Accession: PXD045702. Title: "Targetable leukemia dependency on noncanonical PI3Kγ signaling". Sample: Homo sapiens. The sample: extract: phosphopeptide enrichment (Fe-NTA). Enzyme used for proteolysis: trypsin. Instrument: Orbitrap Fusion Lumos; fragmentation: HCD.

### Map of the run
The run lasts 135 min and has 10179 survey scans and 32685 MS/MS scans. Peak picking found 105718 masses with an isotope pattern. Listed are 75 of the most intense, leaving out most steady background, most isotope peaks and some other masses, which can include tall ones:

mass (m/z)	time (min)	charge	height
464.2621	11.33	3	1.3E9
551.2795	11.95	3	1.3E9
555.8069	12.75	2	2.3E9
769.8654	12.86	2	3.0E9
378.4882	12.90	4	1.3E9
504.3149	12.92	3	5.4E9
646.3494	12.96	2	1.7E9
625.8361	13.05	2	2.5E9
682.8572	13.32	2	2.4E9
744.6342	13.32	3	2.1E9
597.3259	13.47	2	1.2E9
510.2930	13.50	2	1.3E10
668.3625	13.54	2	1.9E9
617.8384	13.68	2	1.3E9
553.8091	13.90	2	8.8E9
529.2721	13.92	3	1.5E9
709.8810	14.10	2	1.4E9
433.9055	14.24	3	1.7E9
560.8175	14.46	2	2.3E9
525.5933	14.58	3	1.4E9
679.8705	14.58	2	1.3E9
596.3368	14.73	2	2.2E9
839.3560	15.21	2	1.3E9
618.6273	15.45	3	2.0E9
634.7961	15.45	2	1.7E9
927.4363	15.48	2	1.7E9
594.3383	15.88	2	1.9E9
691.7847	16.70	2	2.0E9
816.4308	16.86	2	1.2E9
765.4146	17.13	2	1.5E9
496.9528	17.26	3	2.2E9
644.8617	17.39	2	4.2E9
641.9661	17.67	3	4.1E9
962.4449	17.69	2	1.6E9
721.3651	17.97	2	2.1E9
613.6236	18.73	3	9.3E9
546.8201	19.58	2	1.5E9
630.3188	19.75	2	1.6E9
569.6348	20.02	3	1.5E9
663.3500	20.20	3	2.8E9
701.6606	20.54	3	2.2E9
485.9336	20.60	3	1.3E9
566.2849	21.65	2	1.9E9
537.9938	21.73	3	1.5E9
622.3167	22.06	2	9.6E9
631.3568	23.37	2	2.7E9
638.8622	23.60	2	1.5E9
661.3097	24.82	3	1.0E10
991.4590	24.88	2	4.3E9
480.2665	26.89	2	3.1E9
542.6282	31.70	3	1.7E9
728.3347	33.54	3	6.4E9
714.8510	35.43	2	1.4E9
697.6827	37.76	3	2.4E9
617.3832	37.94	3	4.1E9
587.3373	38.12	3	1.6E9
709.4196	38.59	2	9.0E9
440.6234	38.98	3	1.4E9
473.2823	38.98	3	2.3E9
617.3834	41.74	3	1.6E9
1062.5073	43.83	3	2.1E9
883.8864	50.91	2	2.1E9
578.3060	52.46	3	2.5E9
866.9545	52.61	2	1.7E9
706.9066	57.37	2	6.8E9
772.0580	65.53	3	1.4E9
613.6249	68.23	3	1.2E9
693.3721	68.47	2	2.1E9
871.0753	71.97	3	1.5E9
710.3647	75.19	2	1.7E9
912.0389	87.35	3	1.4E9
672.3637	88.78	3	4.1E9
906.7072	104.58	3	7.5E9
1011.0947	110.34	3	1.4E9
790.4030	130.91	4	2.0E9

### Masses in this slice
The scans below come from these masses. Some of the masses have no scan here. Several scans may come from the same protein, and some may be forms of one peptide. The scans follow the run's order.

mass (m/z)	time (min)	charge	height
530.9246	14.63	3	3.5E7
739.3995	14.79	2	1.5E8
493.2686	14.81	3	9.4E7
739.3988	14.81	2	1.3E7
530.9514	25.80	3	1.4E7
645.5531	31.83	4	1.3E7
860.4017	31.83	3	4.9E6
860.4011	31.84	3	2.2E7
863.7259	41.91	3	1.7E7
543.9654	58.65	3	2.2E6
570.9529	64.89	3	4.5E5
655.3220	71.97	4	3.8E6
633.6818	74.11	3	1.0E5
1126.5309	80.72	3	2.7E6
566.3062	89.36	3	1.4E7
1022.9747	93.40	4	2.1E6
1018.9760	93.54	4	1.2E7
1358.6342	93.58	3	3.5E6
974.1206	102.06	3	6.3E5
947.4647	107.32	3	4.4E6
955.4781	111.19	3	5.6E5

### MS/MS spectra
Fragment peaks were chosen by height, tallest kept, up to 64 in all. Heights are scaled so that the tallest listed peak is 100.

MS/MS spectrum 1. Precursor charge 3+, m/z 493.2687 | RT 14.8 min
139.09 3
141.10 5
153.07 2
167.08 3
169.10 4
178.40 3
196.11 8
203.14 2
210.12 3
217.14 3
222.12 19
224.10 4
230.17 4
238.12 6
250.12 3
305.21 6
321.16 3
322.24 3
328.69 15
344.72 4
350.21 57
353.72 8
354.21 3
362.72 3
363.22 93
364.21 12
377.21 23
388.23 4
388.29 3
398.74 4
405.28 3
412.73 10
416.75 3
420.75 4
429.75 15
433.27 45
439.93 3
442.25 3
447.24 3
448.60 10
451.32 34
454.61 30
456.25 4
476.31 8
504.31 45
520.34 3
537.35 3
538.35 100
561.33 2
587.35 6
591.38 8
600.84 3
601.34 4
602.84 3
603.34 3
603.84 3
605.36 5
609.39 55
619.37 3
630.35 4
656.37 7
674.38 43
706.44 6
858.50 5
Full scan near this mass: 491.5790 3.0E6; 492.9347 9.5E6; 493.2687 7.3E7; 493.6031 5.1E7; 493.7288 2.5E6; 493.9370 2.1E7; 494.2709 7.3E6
Plausible peptides:
#1 (+304.21)-QATS(+79.97)PASK(+304.21) [0.99]
Protein: Nucleolar transcription factor 1 (UBTF, P17480)
Fragment matches:
- int(PA-CO), 141.10
- int(PA), 169.10
- tag ion, 305.21
- y4-H2O++, 344.72
- y4++, 353.72
- y5-H3PO4++, 388.23
- a1+, 405.28
- b1+, 433.27
- y1+, 451.32
- a2+, 476.31
- b2+, 504.31
- y2-H2O+, 520.34
- y2+, 538.35
- b3-H2O+, 587.35
- y3-H2O+, 591.38
- b3+, 605.36
- y3+, 609.39
- b4-H3PO4+, 674.38
- y4+, 706.44

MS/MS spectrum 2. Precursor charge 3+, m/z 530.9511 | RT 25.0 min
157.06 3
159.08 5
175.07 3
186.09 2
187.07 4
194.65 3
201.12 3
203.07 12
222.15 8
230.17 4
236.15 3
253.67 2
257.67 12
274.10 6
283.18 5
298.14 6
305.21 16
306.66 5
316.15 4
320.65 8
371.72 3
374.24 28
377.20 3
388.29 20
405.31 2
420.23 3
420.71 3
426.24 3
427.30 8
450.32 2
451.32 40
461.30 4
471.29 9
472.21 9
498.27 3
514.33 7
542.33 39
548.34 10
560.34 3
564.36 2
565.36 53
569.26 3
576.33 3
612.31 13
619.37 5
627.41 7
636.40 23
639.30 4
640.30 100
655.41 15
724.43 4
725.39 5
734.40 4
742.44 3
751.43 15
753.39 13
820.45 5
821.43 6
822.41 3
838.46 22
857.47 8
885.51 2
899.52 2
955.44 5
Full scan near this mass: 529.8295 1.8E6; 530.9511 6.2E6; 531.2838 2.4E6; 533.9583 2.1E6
Plausible peptides:
#1 (+304.21)-S(+79.97)PALSDANK(+304.21) [0.99]
Protein: DNA mismatch repair protein Msh6 (MSH6, P52701)
Fragment matches:
- int(DA-CO), 159.08
- int(SD-CO), 175.07
- int(AN), 186.09
- int(DA), 187.07
- int(LS), 201.12
- int(SD), 203.07
- int(SDA), 274.10
- y2++, 283.18
- int(LSD-H2O), 298.14
- tag ion, 305.21
- int(LSD), 316.15
- y1+, 451.32
- b2-H3PO4+, 471.29
- b1+, 472.21
- b3-H3PO4+, 542.33
- y2-NH3+, 548.34
- y2+, 565.36
- b2+, 569.26
- a3+, 612.31
- y3-NH3+, 619.37
- y3+, 636.40
- b3+, 640.30
- b4-H3PO4+, 655.41
- a4+, 725.39
- y4-NH3+, 734.40
- b5-H3PO4+, 742.44
- y4+, 751.43
- b4+, 753.39
- y5-H2O+, 820.45
- y5-NH3+, 821.43
- b5-H2O+, 822.41
- y5+, 838.46
- b6-H3PO4+, 857.47
- b6+, 955.44

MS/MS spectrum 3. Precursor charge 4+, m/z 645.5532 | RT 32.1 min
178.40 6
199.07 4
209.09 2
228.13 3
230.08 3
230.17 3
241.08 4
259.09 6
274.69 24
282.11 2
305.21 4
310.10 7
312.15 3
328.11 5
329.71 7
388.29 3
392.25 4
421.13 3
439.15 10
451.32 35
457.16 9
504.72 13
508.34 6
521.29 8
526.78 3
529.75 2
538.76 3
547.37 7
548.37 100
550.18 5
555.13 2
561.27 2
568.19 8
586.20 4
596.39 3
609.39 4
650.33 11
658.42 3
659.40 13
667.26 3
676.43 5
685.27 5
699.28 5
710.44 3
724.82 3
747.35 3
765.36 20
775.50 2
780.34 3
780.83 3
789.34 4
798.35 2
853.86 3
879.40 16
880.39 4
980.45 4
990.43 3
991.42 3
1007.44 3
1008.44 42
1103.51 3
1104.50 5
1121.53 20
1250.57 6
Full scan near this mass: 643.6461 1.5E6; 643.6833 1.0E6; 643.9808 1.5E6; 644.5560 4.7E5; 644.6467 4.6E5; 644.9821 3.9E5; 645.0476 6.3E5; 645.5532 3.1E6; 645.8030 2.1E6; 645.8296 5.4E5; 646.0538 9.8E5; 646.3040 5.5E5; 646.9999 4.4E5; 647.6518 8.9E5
Plausible peptides:
#1 (+304.21)-SEEDNEIES(+79.97)EEEVQPK(+304.21) [0.99]
Protein: DNA mismatch repair protein Msh6 (MSH6, P52701)
Fragment matches:
- int(VQ), 228.13
- int(DN), 230.08
- int(EE-H2O), 241.08
- int(EE), 259.09
- y2++, 274.69
- tag ion, 305.21
- b1+, 392.25
- y1+, 451.32
- b2+, 521.29
- y2+, 548.37
- int(ES(+79.97)EE), 555.13
- b3+, 650.33
- y3-H2O+, 658.42
- y3-NH3+, 659.40
- y3+, 676.43
- b4-H2O+, 747.35
- b4+, 765.36
- y4+, 775.50
- b5+, 879.40
- a6+, 980.45
- b6-H2O+, 990.43
- b6-NH3+, 991.42
- b6+, 1008.44
- b7-H2O+, 1103.51
- b7-NH3+, 1104.50
- b7+, 1121.53
- b8+, 1250.57

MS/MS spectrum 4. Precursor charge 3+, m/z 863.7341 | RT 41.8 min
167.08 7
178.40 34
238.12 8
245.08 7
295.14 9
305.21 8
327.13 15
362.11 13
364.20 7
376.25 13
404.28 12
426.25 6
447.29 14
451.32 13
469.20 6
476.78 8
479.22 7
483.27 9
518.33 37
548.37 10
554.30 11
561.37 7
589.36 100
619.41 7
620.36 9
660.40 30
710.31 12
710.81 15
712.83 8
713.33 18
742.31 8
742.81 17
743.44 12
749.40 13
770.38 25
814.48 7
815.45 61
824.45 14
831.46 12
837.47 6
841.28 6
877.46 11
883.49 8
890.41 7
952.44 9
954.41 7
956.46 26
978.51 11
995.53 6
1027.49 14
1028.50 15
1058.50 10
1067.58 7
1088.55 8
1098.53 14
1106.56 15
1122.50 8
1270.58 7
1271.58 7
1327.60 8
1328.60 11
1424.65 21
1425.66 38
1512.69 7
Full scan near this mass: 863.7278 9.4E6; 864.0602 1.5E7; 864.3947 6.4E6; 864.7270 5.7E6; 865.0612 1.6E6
Plausible peptides:
#1 (+304.21)-AAAAPGAS(+79.97)PSPGGDAAWSEAGPGPR [0.65]
#2 (+304.21)-AAAAPGASPS(+79.97)PGGDAAWSEAGPGPR [0.20]
Protein: DNA mismatch repair protein Msh6 (MSH6, P52701)
Fragment matches under the best match:
- tag ion, 305.21
- int(PGGD), 327.13
- b1+, 376.25
- y4+, 426.25
- b2+, 447.29
- int(PGGDAA), 469.20
- y5+, 483.27
- b3+, 518.33
- y6+, 554.30
- a4+, 561.37
- b4+, 589.36
- y15++, 712.83
- b6+, 743.44
- y8+, 770.38
- b7+, 814.48
- b8-H3PO4+, 883.49
- y9+, 956.46
- y10+, 1027.49
- y10+ isotope, 1028.50
- y24-H3PO4++, 1058.50
- b10-H3PO4+, 1067.58
- y11+, 1098.53
- y13+, 1270.58
- y13+ isotope, 1271.58
- y14+, 1327.60
- y14+ isotope, 1328.60
- y15+, 1424.65

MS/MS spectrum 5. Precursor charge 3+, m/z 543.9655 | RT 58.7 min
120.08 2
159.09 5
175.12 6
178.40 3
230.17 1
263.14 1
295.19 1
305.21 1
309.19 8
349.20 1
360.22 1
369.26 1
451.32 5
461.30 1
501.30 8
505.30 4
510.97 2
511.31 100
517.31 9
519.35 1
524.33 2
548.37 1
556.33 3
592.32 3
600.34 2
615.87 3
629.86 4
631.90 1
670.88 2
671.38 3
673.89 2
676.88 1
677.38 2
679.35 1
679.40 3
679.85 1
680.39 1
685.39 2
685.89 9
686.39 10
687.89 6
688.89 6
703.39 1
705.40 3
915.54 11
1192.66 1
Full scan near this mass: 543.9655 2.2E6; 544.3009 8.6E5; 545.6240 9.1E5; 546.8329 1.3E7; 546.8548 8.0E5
Plausible peptides:
#1 (+304.21)-S(+79.97)SRPLLGNFVR [0.65]
#2 (+304.21)-SS(+79.97)RPLLGNFVR [0.35]
Protein: Transmembrane channel-like protein 6 (TMC6, Q7Z403)
Fragment matches under the best match:
- imm. F, 120.08
- y1+, 175.12
- tag ion, 305.21
- b3-H3PO4++, 309.19
- precursor-H3PO4+++, 511.31
- b8-H3PO4++, 556.33
- y5+, 592.32
- b9-H3PO4++, 629.86
- b10-H3PO4++, 679.40
- y6+, 705.40
- y8+, 915.54

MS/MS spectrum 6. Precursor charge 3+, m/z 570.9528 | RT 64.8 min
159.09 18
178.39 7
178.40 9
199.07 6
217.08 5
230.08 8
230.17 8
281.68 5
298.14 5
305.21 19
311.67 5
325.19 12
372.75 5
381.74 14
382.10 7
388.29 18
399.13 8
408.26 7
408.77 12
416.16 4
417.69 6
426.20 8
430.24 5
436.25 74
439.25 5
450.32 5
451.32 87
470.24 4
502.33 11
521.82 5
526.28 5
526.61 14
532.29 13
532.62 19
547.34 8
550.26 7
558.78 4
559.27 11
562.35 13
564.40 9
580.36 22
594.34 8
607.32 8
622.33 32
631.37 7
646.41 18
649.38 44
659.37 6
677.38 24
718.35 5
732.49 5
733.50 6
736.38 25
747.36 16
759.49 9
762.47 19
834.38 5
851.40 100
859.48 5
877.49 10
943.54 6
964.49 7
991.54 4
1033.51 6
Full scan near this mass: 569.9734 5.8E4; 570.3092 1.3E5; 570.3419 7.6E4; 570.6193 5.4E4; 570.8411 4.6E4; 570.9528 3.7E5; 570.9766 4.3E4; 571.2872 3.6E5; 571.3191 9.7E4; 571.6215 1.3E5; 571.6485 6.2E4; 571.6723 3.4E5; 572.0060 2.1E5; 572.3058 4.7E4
Plausible peptides:
#1 (+304.21)-MWNDLS(+79.97)EK(+304.21) [0.99]
Protein: Nucleolar transcription factor 1 (UBTF, P17480)
Fragment matches:
- imm. W, 159.09
- int(ND), 230.08
- y2-H2O++, 281.68
- tag ion, 305.21
- y3-H3PO4++, 325.19
- y4-H3PO4++, 381.74
- a1+, 408.26
- int(WND), 416.16
- b1+, 436.25
- y5-H3PO4++, 439.25
- y1+, 451.32
- y2-H2O+, 562.35
- y2+, 580.36
- a2+, 594.34
- b2+, 622.33
- y3-H3PO4+, 649.38
- b3+, 736.38
- y3+, 747.36
- y4-H3PO4+, 762.47
- b4-NH3+, 834.38
- b4+, 851.40
- y5-H3PO4+, 877.49
- b5+, 964.49
- y6-H3PO4+, 991.54
- b6-H3PO4+, 1033.51

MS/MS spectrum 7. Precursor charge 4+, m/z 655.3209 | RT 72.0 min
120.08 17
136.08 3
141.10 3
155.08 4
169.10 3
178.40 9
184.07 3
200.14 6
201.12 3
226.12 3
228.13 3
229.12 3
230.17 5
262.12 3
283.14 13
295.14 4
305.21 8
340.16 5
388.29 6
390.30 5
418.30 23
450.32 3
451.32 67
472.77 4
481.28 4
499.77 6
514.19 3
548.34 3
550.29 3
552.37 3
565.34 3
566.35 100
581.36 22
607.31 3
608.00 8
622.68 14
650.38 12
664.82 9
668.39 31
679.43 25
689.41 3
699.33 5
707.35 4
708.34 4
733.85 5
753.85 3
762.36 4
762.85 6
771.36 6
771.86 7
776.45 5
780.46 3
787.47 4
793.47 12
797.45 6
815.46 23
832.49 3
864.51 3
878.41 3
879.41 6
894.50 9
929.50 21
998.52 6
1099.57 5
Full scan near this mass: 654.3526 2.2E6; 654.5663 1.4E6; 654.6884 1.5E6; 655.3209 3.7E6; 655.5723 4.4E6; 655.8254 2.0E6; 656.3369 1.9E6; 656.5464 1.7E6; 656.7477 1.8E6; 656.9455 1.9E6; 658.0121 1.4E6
Plausible peptides:
#1 (+304.21)-IYSFNS(+79.97)TNDSSGPANLDK(+304.21) [0.95]
Protein: ATP-dependent RNA helicase DHX29 (DHX29, Q7Z478)
Fragment matches:
- imm. F, 120.08
- imm. Y, 136.08
- int(PA-CO), 141.10
- int(GP), 155.08
- int(PA), 169.10
- int(NL-CO), 200.14
- int(LD-CO), 201.12
- int(GPA), 226.12
- int(NL), 228.13
- int(LD), 229.12
- int(FN), 262.12
- int(PAN), 283.14
- tag ion, 305.21
- int(GPAN), 340.16
- a1+, 390.30
- b1+, 418.30
- y1+, 451.32
- y6-NH3++, 472.77
- y6++, 481.28
- y2-H2O+, 548.34
- y2+, 566.35
- b2+, 581.36
- b3-H2O+, 650.38
- b3+, 668.39
- y3+, 679.43
- y4-NH3+, 776.45
- a4+, 787.47
- y4+, 793.47
- b4-H2O+, 797.45
- b4+, 815.46
- y5+, 864.51
- b5+, 929.50
- b6-H3PO4+, 998.52
- b7-H3PO4+, 1099.57

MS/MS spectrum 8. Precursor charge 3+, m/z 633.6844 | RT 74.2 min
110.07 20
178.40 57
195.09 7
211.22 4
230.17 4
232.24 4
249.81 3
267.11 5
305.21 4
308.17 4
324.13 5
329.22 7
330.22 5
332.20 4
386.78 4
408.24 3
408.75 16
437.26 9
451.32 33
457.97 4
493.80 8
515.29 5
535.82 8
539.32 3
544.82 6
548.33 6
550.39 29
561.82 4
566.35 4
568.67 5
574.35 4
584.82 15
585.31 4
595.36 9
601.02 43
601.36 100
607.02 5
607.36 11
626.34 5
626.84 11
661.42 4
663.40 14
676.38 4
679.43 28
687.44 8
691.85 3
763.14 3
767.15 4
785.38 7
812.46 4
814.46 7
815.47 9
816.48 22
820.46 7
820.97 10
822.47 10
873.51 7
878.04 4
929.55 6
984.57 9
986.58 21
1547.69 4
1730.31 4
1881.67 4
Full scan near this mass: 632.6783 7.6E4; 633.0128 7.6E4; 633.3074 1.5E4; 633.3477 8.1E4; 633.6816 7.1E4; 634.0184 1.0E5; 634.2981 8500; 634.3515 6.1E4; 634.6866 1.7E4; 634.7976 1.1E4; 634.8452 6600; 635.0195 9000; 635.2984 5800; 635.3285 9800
Plausible peptides: not identified

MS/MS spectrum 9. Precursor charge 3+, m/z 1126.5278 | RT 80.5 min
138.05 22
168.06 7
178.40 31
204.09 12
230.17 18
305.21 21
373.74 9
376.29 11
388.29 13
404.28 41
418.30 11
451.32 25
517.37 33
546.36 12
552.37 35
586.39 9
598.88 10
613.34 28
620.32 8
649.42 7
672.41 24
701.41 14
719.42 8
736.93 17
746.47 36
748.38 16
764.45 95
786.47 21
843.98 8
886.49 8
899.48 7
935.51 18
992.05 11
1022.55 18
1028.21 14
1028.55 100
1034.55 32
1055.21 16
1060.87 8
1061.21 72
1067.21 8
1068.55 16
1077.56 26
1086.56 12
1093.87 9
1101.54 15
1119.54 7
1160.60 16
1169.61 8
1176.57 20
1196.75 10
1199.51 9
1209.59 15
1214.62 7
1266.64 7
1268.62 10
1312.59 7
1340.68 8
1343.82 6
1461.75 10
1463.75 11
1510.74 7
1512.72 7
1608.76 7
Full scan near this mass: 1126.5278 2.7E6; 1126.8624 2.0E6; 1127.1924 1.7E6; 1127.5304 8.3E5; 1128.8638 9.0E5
Plausible peptides:
#1 (+304.21)-VISDS(+79.97)ES(+79.97)DIGGS(+79.97)DVEFK(+304.21)PDTK(+304.21) [0.70]
#2 (+304.21)-VIS(+79.97)DS(+79.97)ESDIGGS(+79.97)DVEFK(+304.21)PDTK(+304.21) [0.15]
#3 (+304.21)-VIS(+79.97)DSES(+79.97)DIGGS(+79.97)DVEFK(+304.21)PDTK(+304.21) [0.10]
Protein: DNA mismatch repair protein Msh6 (MSH6, P52701)
Fragment matches under the best match:
- tag ion, 305.21
- a1+, 376.29
- b1+, 404.28
- y1+, 451.32
- b2+, 517.37
- y2+, 552.37
- b3-H2O+, 586.39
- y5++, 598.88
- y6++, 672.41
- b4-H2O+, 701.41
- b4+, 719.42
- y7++, 736.93
- y4+, 764.45
- y8++, 786.47
- y9++, 843.98
- y12-H3PO4++, 935.51
- y13-H3PO4++, 992.05
- precursor-H3PO4+++, 1093.87
- y5+, 1196.75
- b8-H3PO4+, 1199.51
- b9-H3PO4+, 1312.59
- y6+, 1343.82

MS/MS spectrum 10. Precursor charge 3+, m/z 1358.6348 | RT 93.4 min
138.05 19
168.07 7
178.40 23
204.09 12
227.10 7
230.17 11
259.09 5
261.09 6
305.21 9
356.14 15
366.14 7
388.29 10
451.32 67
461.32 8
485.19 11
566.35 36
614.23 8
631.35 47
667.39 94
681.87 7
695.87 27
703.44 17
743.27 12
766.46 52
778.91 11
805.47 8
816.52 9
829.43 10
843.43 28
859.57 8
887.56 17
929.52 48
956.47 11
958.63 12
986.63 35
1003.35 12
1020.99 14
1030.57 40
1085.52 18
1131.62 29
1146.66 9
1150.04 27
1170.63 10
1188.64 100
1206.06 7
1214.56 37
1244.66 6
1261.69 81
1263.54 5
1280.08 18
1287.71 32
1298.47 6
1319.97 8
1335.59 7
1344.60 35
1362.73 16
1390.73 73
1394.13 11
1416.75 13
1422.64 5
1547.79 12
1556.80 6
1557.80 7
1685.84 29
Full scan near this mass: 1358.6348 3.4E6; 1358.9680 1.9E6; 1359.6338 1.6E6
Plausible peptides:
#1 (+304.21)-RLELAVC(+57.02)DEPS(+79.97)EPEEEEEMEVGTTYVTDK(+304.21) at M+1 [0.99]
Protein: DNA mismatch repair protein Msh6 (MSH6, P52701)
Fragment matches:
- int(EP), 227.10
- int(EE), 259.09
- int(EM), 261.09
- tag ion, 305.21
- int(EPE), 356.14
- y1+, 451.32
- b1+, 461.32
- int(EPEE), 485.19
- y2+, 566.35
- int(PEEEE), 614.23
- b8++, 631.35
- y3+, 667.39
- b9++, 695.87
- b3+, 703.44
- int(PEEEEE), 743.27
- y4+, 766.46
- b11-H3PO4++, 778.91
- b4+, 816.52
- b12-H3PO4++, 843.43
- a5+, 859.57
- b5+, 887.56
- y5+, 929.52
- b14-H3PO4++, 956.47
- a6+, 958.63
- b6+, 986.63
- b15-H3PO4++, 1020.99
- y6+, 1030.57
- b16-H3PO4++, 1085.52
- y7+, 1131.62
- b7+, 1146.66
- b17-H3PO4++, 1150.04
- y8-H2O+, 1170.63
- y8+, 1188.64
- b18-H3PO4++, 1214.56
- b8-NH3+, 1244.66
- b8+, 1261.69
- b18++, 1263.54
- b19-H3PO4++, 1280.08
- y9+, 1287.71
- b20-H3PO4++, 1344.60
- a9+, 1362.73
- b9+, 1390.73
- b21-H3PO4++, 1394.13
- y10+, 1416.75
- b22-H3PO4++, 1422.64
- y11+, 1547.79
- b11-H3PO4+, 1556.80
- b11-H3PO4+ isotope, 1557.80
- b12-H3PO4+, 1685.84

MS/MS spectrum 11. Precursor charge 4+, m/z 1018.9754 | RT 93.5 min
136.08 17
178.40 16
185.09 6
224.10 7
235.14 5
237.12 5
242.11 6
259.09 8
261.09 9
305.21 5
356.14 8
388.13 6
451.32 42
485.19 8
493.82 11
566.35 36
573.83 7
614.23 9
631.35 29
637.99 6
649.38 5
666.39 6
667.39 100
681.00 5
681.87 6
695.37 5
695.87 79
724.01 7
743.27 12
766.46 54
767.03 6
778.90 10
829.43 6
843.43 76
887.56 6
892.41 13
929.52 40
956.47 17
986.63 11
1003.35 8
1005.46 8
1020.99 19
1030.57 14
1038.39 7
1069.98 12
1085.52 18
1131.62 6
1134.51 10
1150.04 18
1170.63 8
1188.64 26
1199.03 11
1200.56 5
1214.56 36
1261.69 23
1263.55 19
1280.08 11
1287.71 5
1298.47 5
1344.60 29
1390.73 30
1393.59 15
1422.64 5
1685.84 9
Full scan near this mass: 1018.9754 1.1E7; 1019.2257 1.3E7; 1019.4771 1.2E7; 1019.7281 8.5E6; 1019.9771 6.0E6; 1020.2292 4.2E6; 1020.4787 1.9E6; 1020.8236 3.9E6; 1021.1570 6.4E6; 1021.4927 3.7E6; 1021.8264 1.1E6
Plausible peptides:
#1 (+304.21)-RLELAVC(+57.02)DEPS(+79.97)EPEEEEEMEVGTTYVTDK(+304.21) [0.99]
Protein: DNA mismatch repair protein Msh6 (MSH6, P52701)
Fragment matches:
- imm. Y, 136.08
- int(EE), 259.09
- int(EM), 261.09
- tag ion, 305.21
- int(EPE), 356.14
- int(EEE), 388.13
- y1+, 451.32
- int(EPEE), 485.19
- b6++, 493.82
- y2+, 566.35
- b7++, 573.83
- int(PEEEE), 614.23
- b8++, 631.35
- y3-H2O+, 649.38
- y3+, 667.39
- b9++, 695.87
- int(PEEEEE), 743.27
- y4+, 766.46
- b11-H3PO4++, 778.90
- b12-H3PO4++, 843.43
- b5+, 887.56
- b12++, 892.41
- y5+, 929.52
- b14-H3PO4++, 956.47
- b6+, 986.63
- b14++, 1005.46
- b15-H3PO4++, 1020.99
- y6+, 1030.57
- b15++, 1069.98
- b16-H3PO4++, 1085.52
- y7+, 1131.62
- b16++, 1134.51
- b17-H3PO4++, 1150.04
- y8-H2O+, 1170.63
- y8+, 1188.64
- b17++, 1199.03
- b18-H3PO4++, 1214.56
- b8+, 1261.69
- b18++, 1263.55
- b19-H3PO4++, 1280.08
- y9+, 1287.71
- b20-H3PO4++, 1344.60
- b9+, 1390.73
- b20++, 1393.59
- b22-H3PO4++, 1422.64
- b12-H3PO4+, 1685.84

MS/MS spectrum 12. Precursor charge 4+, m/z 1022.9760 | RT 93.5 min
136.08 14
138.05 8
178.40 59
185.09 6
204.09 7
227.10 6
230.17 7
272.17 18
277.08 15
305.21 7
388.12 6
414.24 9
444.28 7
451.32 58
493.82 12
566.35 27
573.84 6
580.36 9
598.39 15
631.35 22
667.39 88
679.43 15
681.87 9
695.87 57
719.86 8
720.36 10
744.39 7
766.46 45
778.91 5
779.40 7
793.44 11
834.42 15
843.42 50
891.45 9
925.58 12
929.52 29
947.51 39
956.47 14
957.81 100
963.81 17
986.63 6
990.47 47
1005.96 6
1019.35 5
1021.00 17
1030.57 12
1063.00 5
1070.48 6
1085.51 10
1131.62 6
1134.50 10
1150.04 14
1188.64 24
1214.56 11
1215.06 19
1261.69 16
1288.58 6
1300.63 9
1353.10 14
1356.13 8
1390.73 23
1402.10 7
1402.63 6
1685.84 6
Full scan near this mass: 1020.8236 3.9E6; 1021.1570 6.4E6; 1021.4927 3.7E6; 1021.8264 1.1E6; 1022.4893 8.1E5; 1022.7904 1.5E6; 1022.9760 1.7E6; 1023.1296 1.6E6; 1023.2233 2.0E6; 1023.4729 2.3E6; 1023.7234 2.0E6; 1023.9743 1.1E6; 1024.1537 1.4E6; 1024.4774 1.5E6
Compared with scan 11, this peptide measures about 16.00 Da heavier. Shared peaks include that scan's y1+, y2+, y3+, y4+, y5+, y6+, y7+ and y8+.
Plausible peptides:
#1 (+304.21)-RLELAVC(+57.02)DEPS(+79.97)EPEEEEEM(+15.99)EVGTTYVTDK(+304.21) [0.99]
Protein: DNA mismatch repair protein Msh6 (MSH6, P52701)
Fragment matches:
- imm. Y, 136.08
- int(EP), 227.10
- int(EM(+15.99)), 277.08
- tag ion, 305.21
- b5++, 444.28
- y1+, 451.32
- b6++, 493.82
- y2+, 566.35
- b7++, 573.84
- b8++, 631.35
- y3+, 667.39
- b9++, 695.87
- b10++, 744.39
- y4+, 766.46
- b11-H3PO4++, 778.91
- b11-H3PO4++ isotope, 779.40
- b12-H3PO4++, 843.42
- y5+, 929.52
- b14-H3PO4++, 956.47
- b6+, 986.63
- b15-H3PO4++, 1021.00
- y6+, 1030.57
- b16-H3PO4++, 1085.51
- y7+, 1131.62
- b16++, 1134.50
- b17-H3PO4++, 1150.04
- y8+, 1188.64
- b18-H3PO4++, 1214.56
- b18-H3PO4++ isotope, 1215.06
- b8+, 1261.69
- b9+, 1390.73
- b12-H3PO4+, 1685.84

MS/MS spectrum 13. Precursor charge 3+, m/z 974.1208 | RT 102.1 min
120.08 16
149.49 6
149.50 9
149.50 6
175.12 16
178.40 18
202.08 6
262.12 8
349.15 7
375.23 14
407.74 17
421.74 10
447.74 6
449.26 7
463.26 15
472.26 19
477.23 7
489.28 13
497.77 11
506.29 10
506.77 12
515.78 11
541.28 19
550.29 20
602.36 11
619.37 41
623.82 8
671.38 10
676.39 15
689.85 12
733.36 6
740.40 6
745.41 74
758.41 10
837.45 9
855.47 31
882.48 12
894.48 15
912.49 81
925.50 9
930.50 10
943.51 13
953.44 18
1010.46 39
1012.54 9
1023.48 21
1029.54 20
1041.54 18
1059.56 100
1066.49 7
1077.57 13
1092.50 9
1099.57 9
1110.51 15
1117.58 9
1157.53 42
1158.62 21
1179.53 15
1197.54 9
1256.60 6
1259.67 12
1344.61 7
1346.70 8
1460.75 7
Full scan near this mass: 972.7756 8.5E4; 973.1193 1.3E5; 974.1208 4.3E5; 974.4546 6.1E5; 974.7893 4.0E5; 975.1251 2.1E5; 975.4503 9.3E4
Plausible peptides:
#1 (+304.21)-GSGLGS(+79.97)PTSSFNSTVFGPSS(+79.97)LNSLR [0.95]
Protein: Forkhead box protein O3 (FOXO3, O43524)
Fragment matches:
- imm. F, 120.08
- y1+, 175.12
- int(NS), 202.08
- int(FN), 262.12
- int(SFN), 349.15
- y3+, 375.23
- b2+, 449.26
- y8++, 477.23
- y4+, 489.28
- b3+, 506.29
- y5+, 602.36
- b4+, 619.37
- y6-H3PO4+, 671.38
- b5+, 676.39
- b6-H3PO4+, 745.41
- y7-H3PO4+, 758.41
- y8-H3PO4+, 855.47
- y9-H3PO4+, 912.49
- b8-H3PO4+, 943.51
- y8+, 953.44
- y9+, 1010.46
- b8-H2O+, 1023.48
- y10-H3PO4+, 1059.56
- b9-H2O+, 1110.51
- b10-H3PO4+, 1117.58
- y10+, 1157.53
- y11-H3PO4+, 1158.62
- b10-H2O+, 1197.54
- y11+, 1256.60
- y12-H3PO4+, 1259.67
- b11-H2O+, 1344.61
- y13-H3PO4+, 1346.70
- y14-H3PO4+, 1460.75

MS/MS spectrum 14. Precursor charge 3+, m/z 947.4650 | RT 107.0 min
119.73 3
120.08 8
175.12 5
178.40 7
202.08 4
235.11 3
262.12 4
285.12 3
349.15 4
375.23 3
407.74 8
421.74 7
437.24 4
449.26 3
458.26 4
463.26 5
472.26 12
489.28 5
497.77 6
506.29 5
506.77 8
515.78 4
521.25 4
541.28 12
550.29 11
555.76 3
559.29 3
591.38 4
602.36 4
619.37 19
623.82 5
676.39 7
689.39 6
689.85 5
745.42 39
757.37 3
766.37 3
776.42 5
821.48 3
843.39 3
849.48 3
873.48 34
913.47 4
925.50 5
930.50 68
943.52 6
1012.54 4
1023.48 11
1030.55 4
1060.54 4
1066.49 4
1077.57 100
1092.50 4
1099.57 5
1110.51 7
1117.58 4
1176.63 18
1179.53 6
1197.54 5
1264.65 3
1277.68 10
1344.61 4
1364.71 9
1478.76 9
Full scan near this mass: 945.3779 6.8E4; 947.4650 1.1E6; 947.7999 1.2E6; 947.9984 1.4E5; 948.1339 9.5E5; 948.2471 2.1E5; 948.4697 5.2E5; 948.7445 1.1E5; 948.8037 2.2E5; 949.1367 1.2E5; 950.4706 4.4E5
Compared with scan 13, the neutral mass is about 79.97 Da lighter. Shared peaks include that scan's b2+, b3+, b4+, b5+, y1+, y3+, y4+ and y5+. Shifted by that mass, divided by the ion's charge: that scan's y8+ to 873.48, y8++ to 437.24, y9+ to 930.50, y10+ to 1077.57, y11+ to 1176.63.
Plausible peptides:
#1 (+304.21)-GSGLGS(+79.97)PTSSFNSTVFGPSSLNSLR [0.99]
Protein: Forkhead box protein O3 (FOXO3, O43524)
Fragment matches:
- imm. F, 120.08
- y1+, 175.12
- int(NS), 202.08
- int(SF), 235.11
- int(FN), 262.12
- int(SFN), 349.15
- y3+, 375.23
- y8++, 437.24
- b2+, 449.26
- y4+, 489.28
- b3+, 506.29
- a4+, 591.38
- y5+, 602.36
- b4+, 619.37
- b5+, 676.39
- y6+, 689.39
- b6-H3PO4+, 745.42
- y7+, 776.42
- b6+, 843.39
- y8+, 873.48
- y9-NH3+, 913.47
- y9+, 930.50
- b8-H3PO4+, 943.52
- b8-H2O+, 1023.48
- b9-H3PO4+, 1030.55
- y10-NH3+, 1060.54
- y10+, 1077.57
- b9-H2O+, 1110.51
- b10-H3PO4+, 1117.58
- y11+, 1176.63
- b10-H2O+, 1197.54
- b11-H3PO4+, 1264.65
- y12+, 1277.68
- b11-H2O+, 1344.61
- y13+, 1364.71
- y14+, 1478.76

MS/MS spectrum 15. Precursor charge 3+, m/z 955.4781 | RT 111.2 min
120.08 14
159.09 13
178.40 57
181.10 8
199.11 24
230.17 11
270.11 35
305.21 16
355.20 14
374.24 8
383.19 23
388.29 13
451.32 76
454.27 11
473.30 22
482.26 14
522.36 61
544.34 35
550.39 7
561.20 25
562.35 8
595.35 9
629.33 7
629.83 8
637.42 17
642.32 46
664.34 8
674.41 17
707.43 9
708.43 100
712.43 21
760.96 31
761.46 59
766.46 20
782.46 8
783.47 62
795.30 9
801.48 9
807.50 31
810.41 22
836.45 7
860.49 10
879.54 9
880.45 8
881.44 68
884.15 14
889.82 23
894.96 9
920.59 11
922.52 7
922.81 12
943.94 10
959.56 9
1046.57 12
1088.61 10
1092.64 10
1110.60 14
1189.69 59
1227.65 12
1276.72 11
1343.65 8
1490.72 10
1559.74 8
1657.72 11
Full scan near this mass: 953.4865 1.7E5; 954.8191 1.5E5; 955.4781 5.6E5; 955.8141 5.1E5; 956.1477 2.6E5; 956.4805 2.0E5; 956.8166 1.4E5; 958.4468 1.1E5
Plausible peptides:
#1 (+304.21)-S(+79.97)VAPAAPTSC(+57.02)DFSPGDLVWAK(+304.21) [0.99]
Protein: DNA mismatch repair protein Msh6 (MSH6, P52701)
Fragment matches:
- imm. F, 120.08
- imm. W, 159.09
- int(PT-H2O), 181.10
- int(PT), 199.11
- int(PGD), 270.11
- tag ion, 305.21
- int(PGDL), 383.19
- y1+, 451.32
- b2-H3PO4+, 473.30
- int(PGDLV), 482.26
- y2+, 522.36
- b3-H3PO4+, 544.34
- int(PTSC(+57.02)D), 561.20
- y8++, 595.35
- b3+, 642.32
- y3+, 708.43
- b5-H3PO4+, 712.43
- b6-H3PO4+, 783.47
- y4+, 807.50
- b5+, 810.41
- b6+, 881.44
- y5+, 920.59
- y7+, 1092.64
- y8+, 1189.69
- y9+, 1276.72
- b11-H3PO4+, 1343.65
- b12-H3PO4+, 1490.72
- b13-H2O+, 1657.72

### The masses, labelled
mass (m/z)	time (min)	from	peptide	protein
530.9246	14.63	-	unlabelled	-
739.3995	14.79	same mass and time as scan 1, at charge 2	(+304.21)-QATS(+79.97)PASK(+304.21)	UBTF
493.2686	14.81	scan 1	(+304.21)-QATS(+79.97)PASK(+304.21)	UBTF
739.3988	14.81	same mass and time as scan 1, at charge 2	(+304.21)-QATS(+79.97)PASK(+304.21)	UBTF
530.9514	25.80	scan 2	(+304.21)-S(+79.97)PALSDANK(+304.21)	MSH6
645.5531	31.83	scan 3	(+304.21)-SEEDNEIES(+79.97)EEEVQPK(+304.21)	MSH6
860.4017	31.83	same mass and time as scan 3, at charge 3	(+304.21)-SEEDNEIES(+79.97)EEEVQPK(+304.21)	MSH6
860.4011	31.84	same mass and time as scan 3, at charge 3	(+304.21)-SEEDNEIES(+79.97)EEEVQPK(+304.21)	MSH6
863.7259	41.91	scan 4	(+304.21)-AAAAPGAS(+79.97)PSPGGDAAWSEAGPGPR (site uncertain)	MSH6
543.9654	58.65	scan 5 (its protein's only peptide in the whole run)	(+304.21)-S(+79.97)SRPLLGNFVR (site uncertain)	TMC6 (rests on one peptide)
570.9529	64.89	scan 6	(+304.21)-MWNDLS(+79.97)EK(+304.21)	UBTF
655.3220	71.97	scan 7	(+304.21)-IYSFNS(+79.97)TNDSSGPANLDK(+304.21)	DHX29
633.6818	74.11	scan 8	unlabelled	-
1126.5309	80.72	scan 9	(+304.21)-VISDS(+79.97)ES(+79.97)DIGGS(+79.97)DVEFK(+304.21)PDTK(+304.21) (site uncertain)	MSH6
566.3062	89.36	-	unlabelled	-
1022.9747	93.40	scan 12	(+304.21)-RLELAVC(+57.02)DEPS(+79.97)EPEEEEEM(+15.99)EVGTTYVTDK(+304.21)	MSH6
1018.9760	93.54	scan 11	(+304.21)-RLELAVC(+57.02)DEPS(+79.97)EPEEEEEMEVGTTYVTDK(+304.21)	MSH6
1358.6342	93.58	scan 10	(+304.21)-RLELAVC(+57.02)DEPS(+79.97)EPEEEEEMEVGTTYVTDK(+304.21) at M+1	MSH6
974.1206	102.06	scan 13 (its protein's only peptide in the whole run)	(+304.21)-GSGLGS(+79.97)PTSSFNSTVFGPSS(+79.97)LNSLR	FOXO3 (rests on one peptide)
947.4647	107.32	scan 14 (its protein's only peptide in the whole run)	(+304.21)-GSGLGS(+79.97)PTSSFNSTVFGPSSLNSLR	FOXO3 (rests on one peptide)
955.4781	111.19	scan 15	(+304.21)-S(+79.97)VAPAAPTSC(+57.02)DFSPGDLVWAK(+304.21)	MSH6

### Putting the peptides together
- Scans 1 and 6: 2 peptides of Nucleolar transcription factor 1 (UBTF, P17480). These scans cover residues 386-393 and 444-451 of its 764 residues.
- Scans 2, 3, 4, 9, 10, 11, 12 and 15: 6 peptides of DNA mismatch repair protein Msh6 (MSH6, P52701). These scans cover residues 14-22, 34-58, 79-99, 190-234 and 250-270 of its 1360 residues.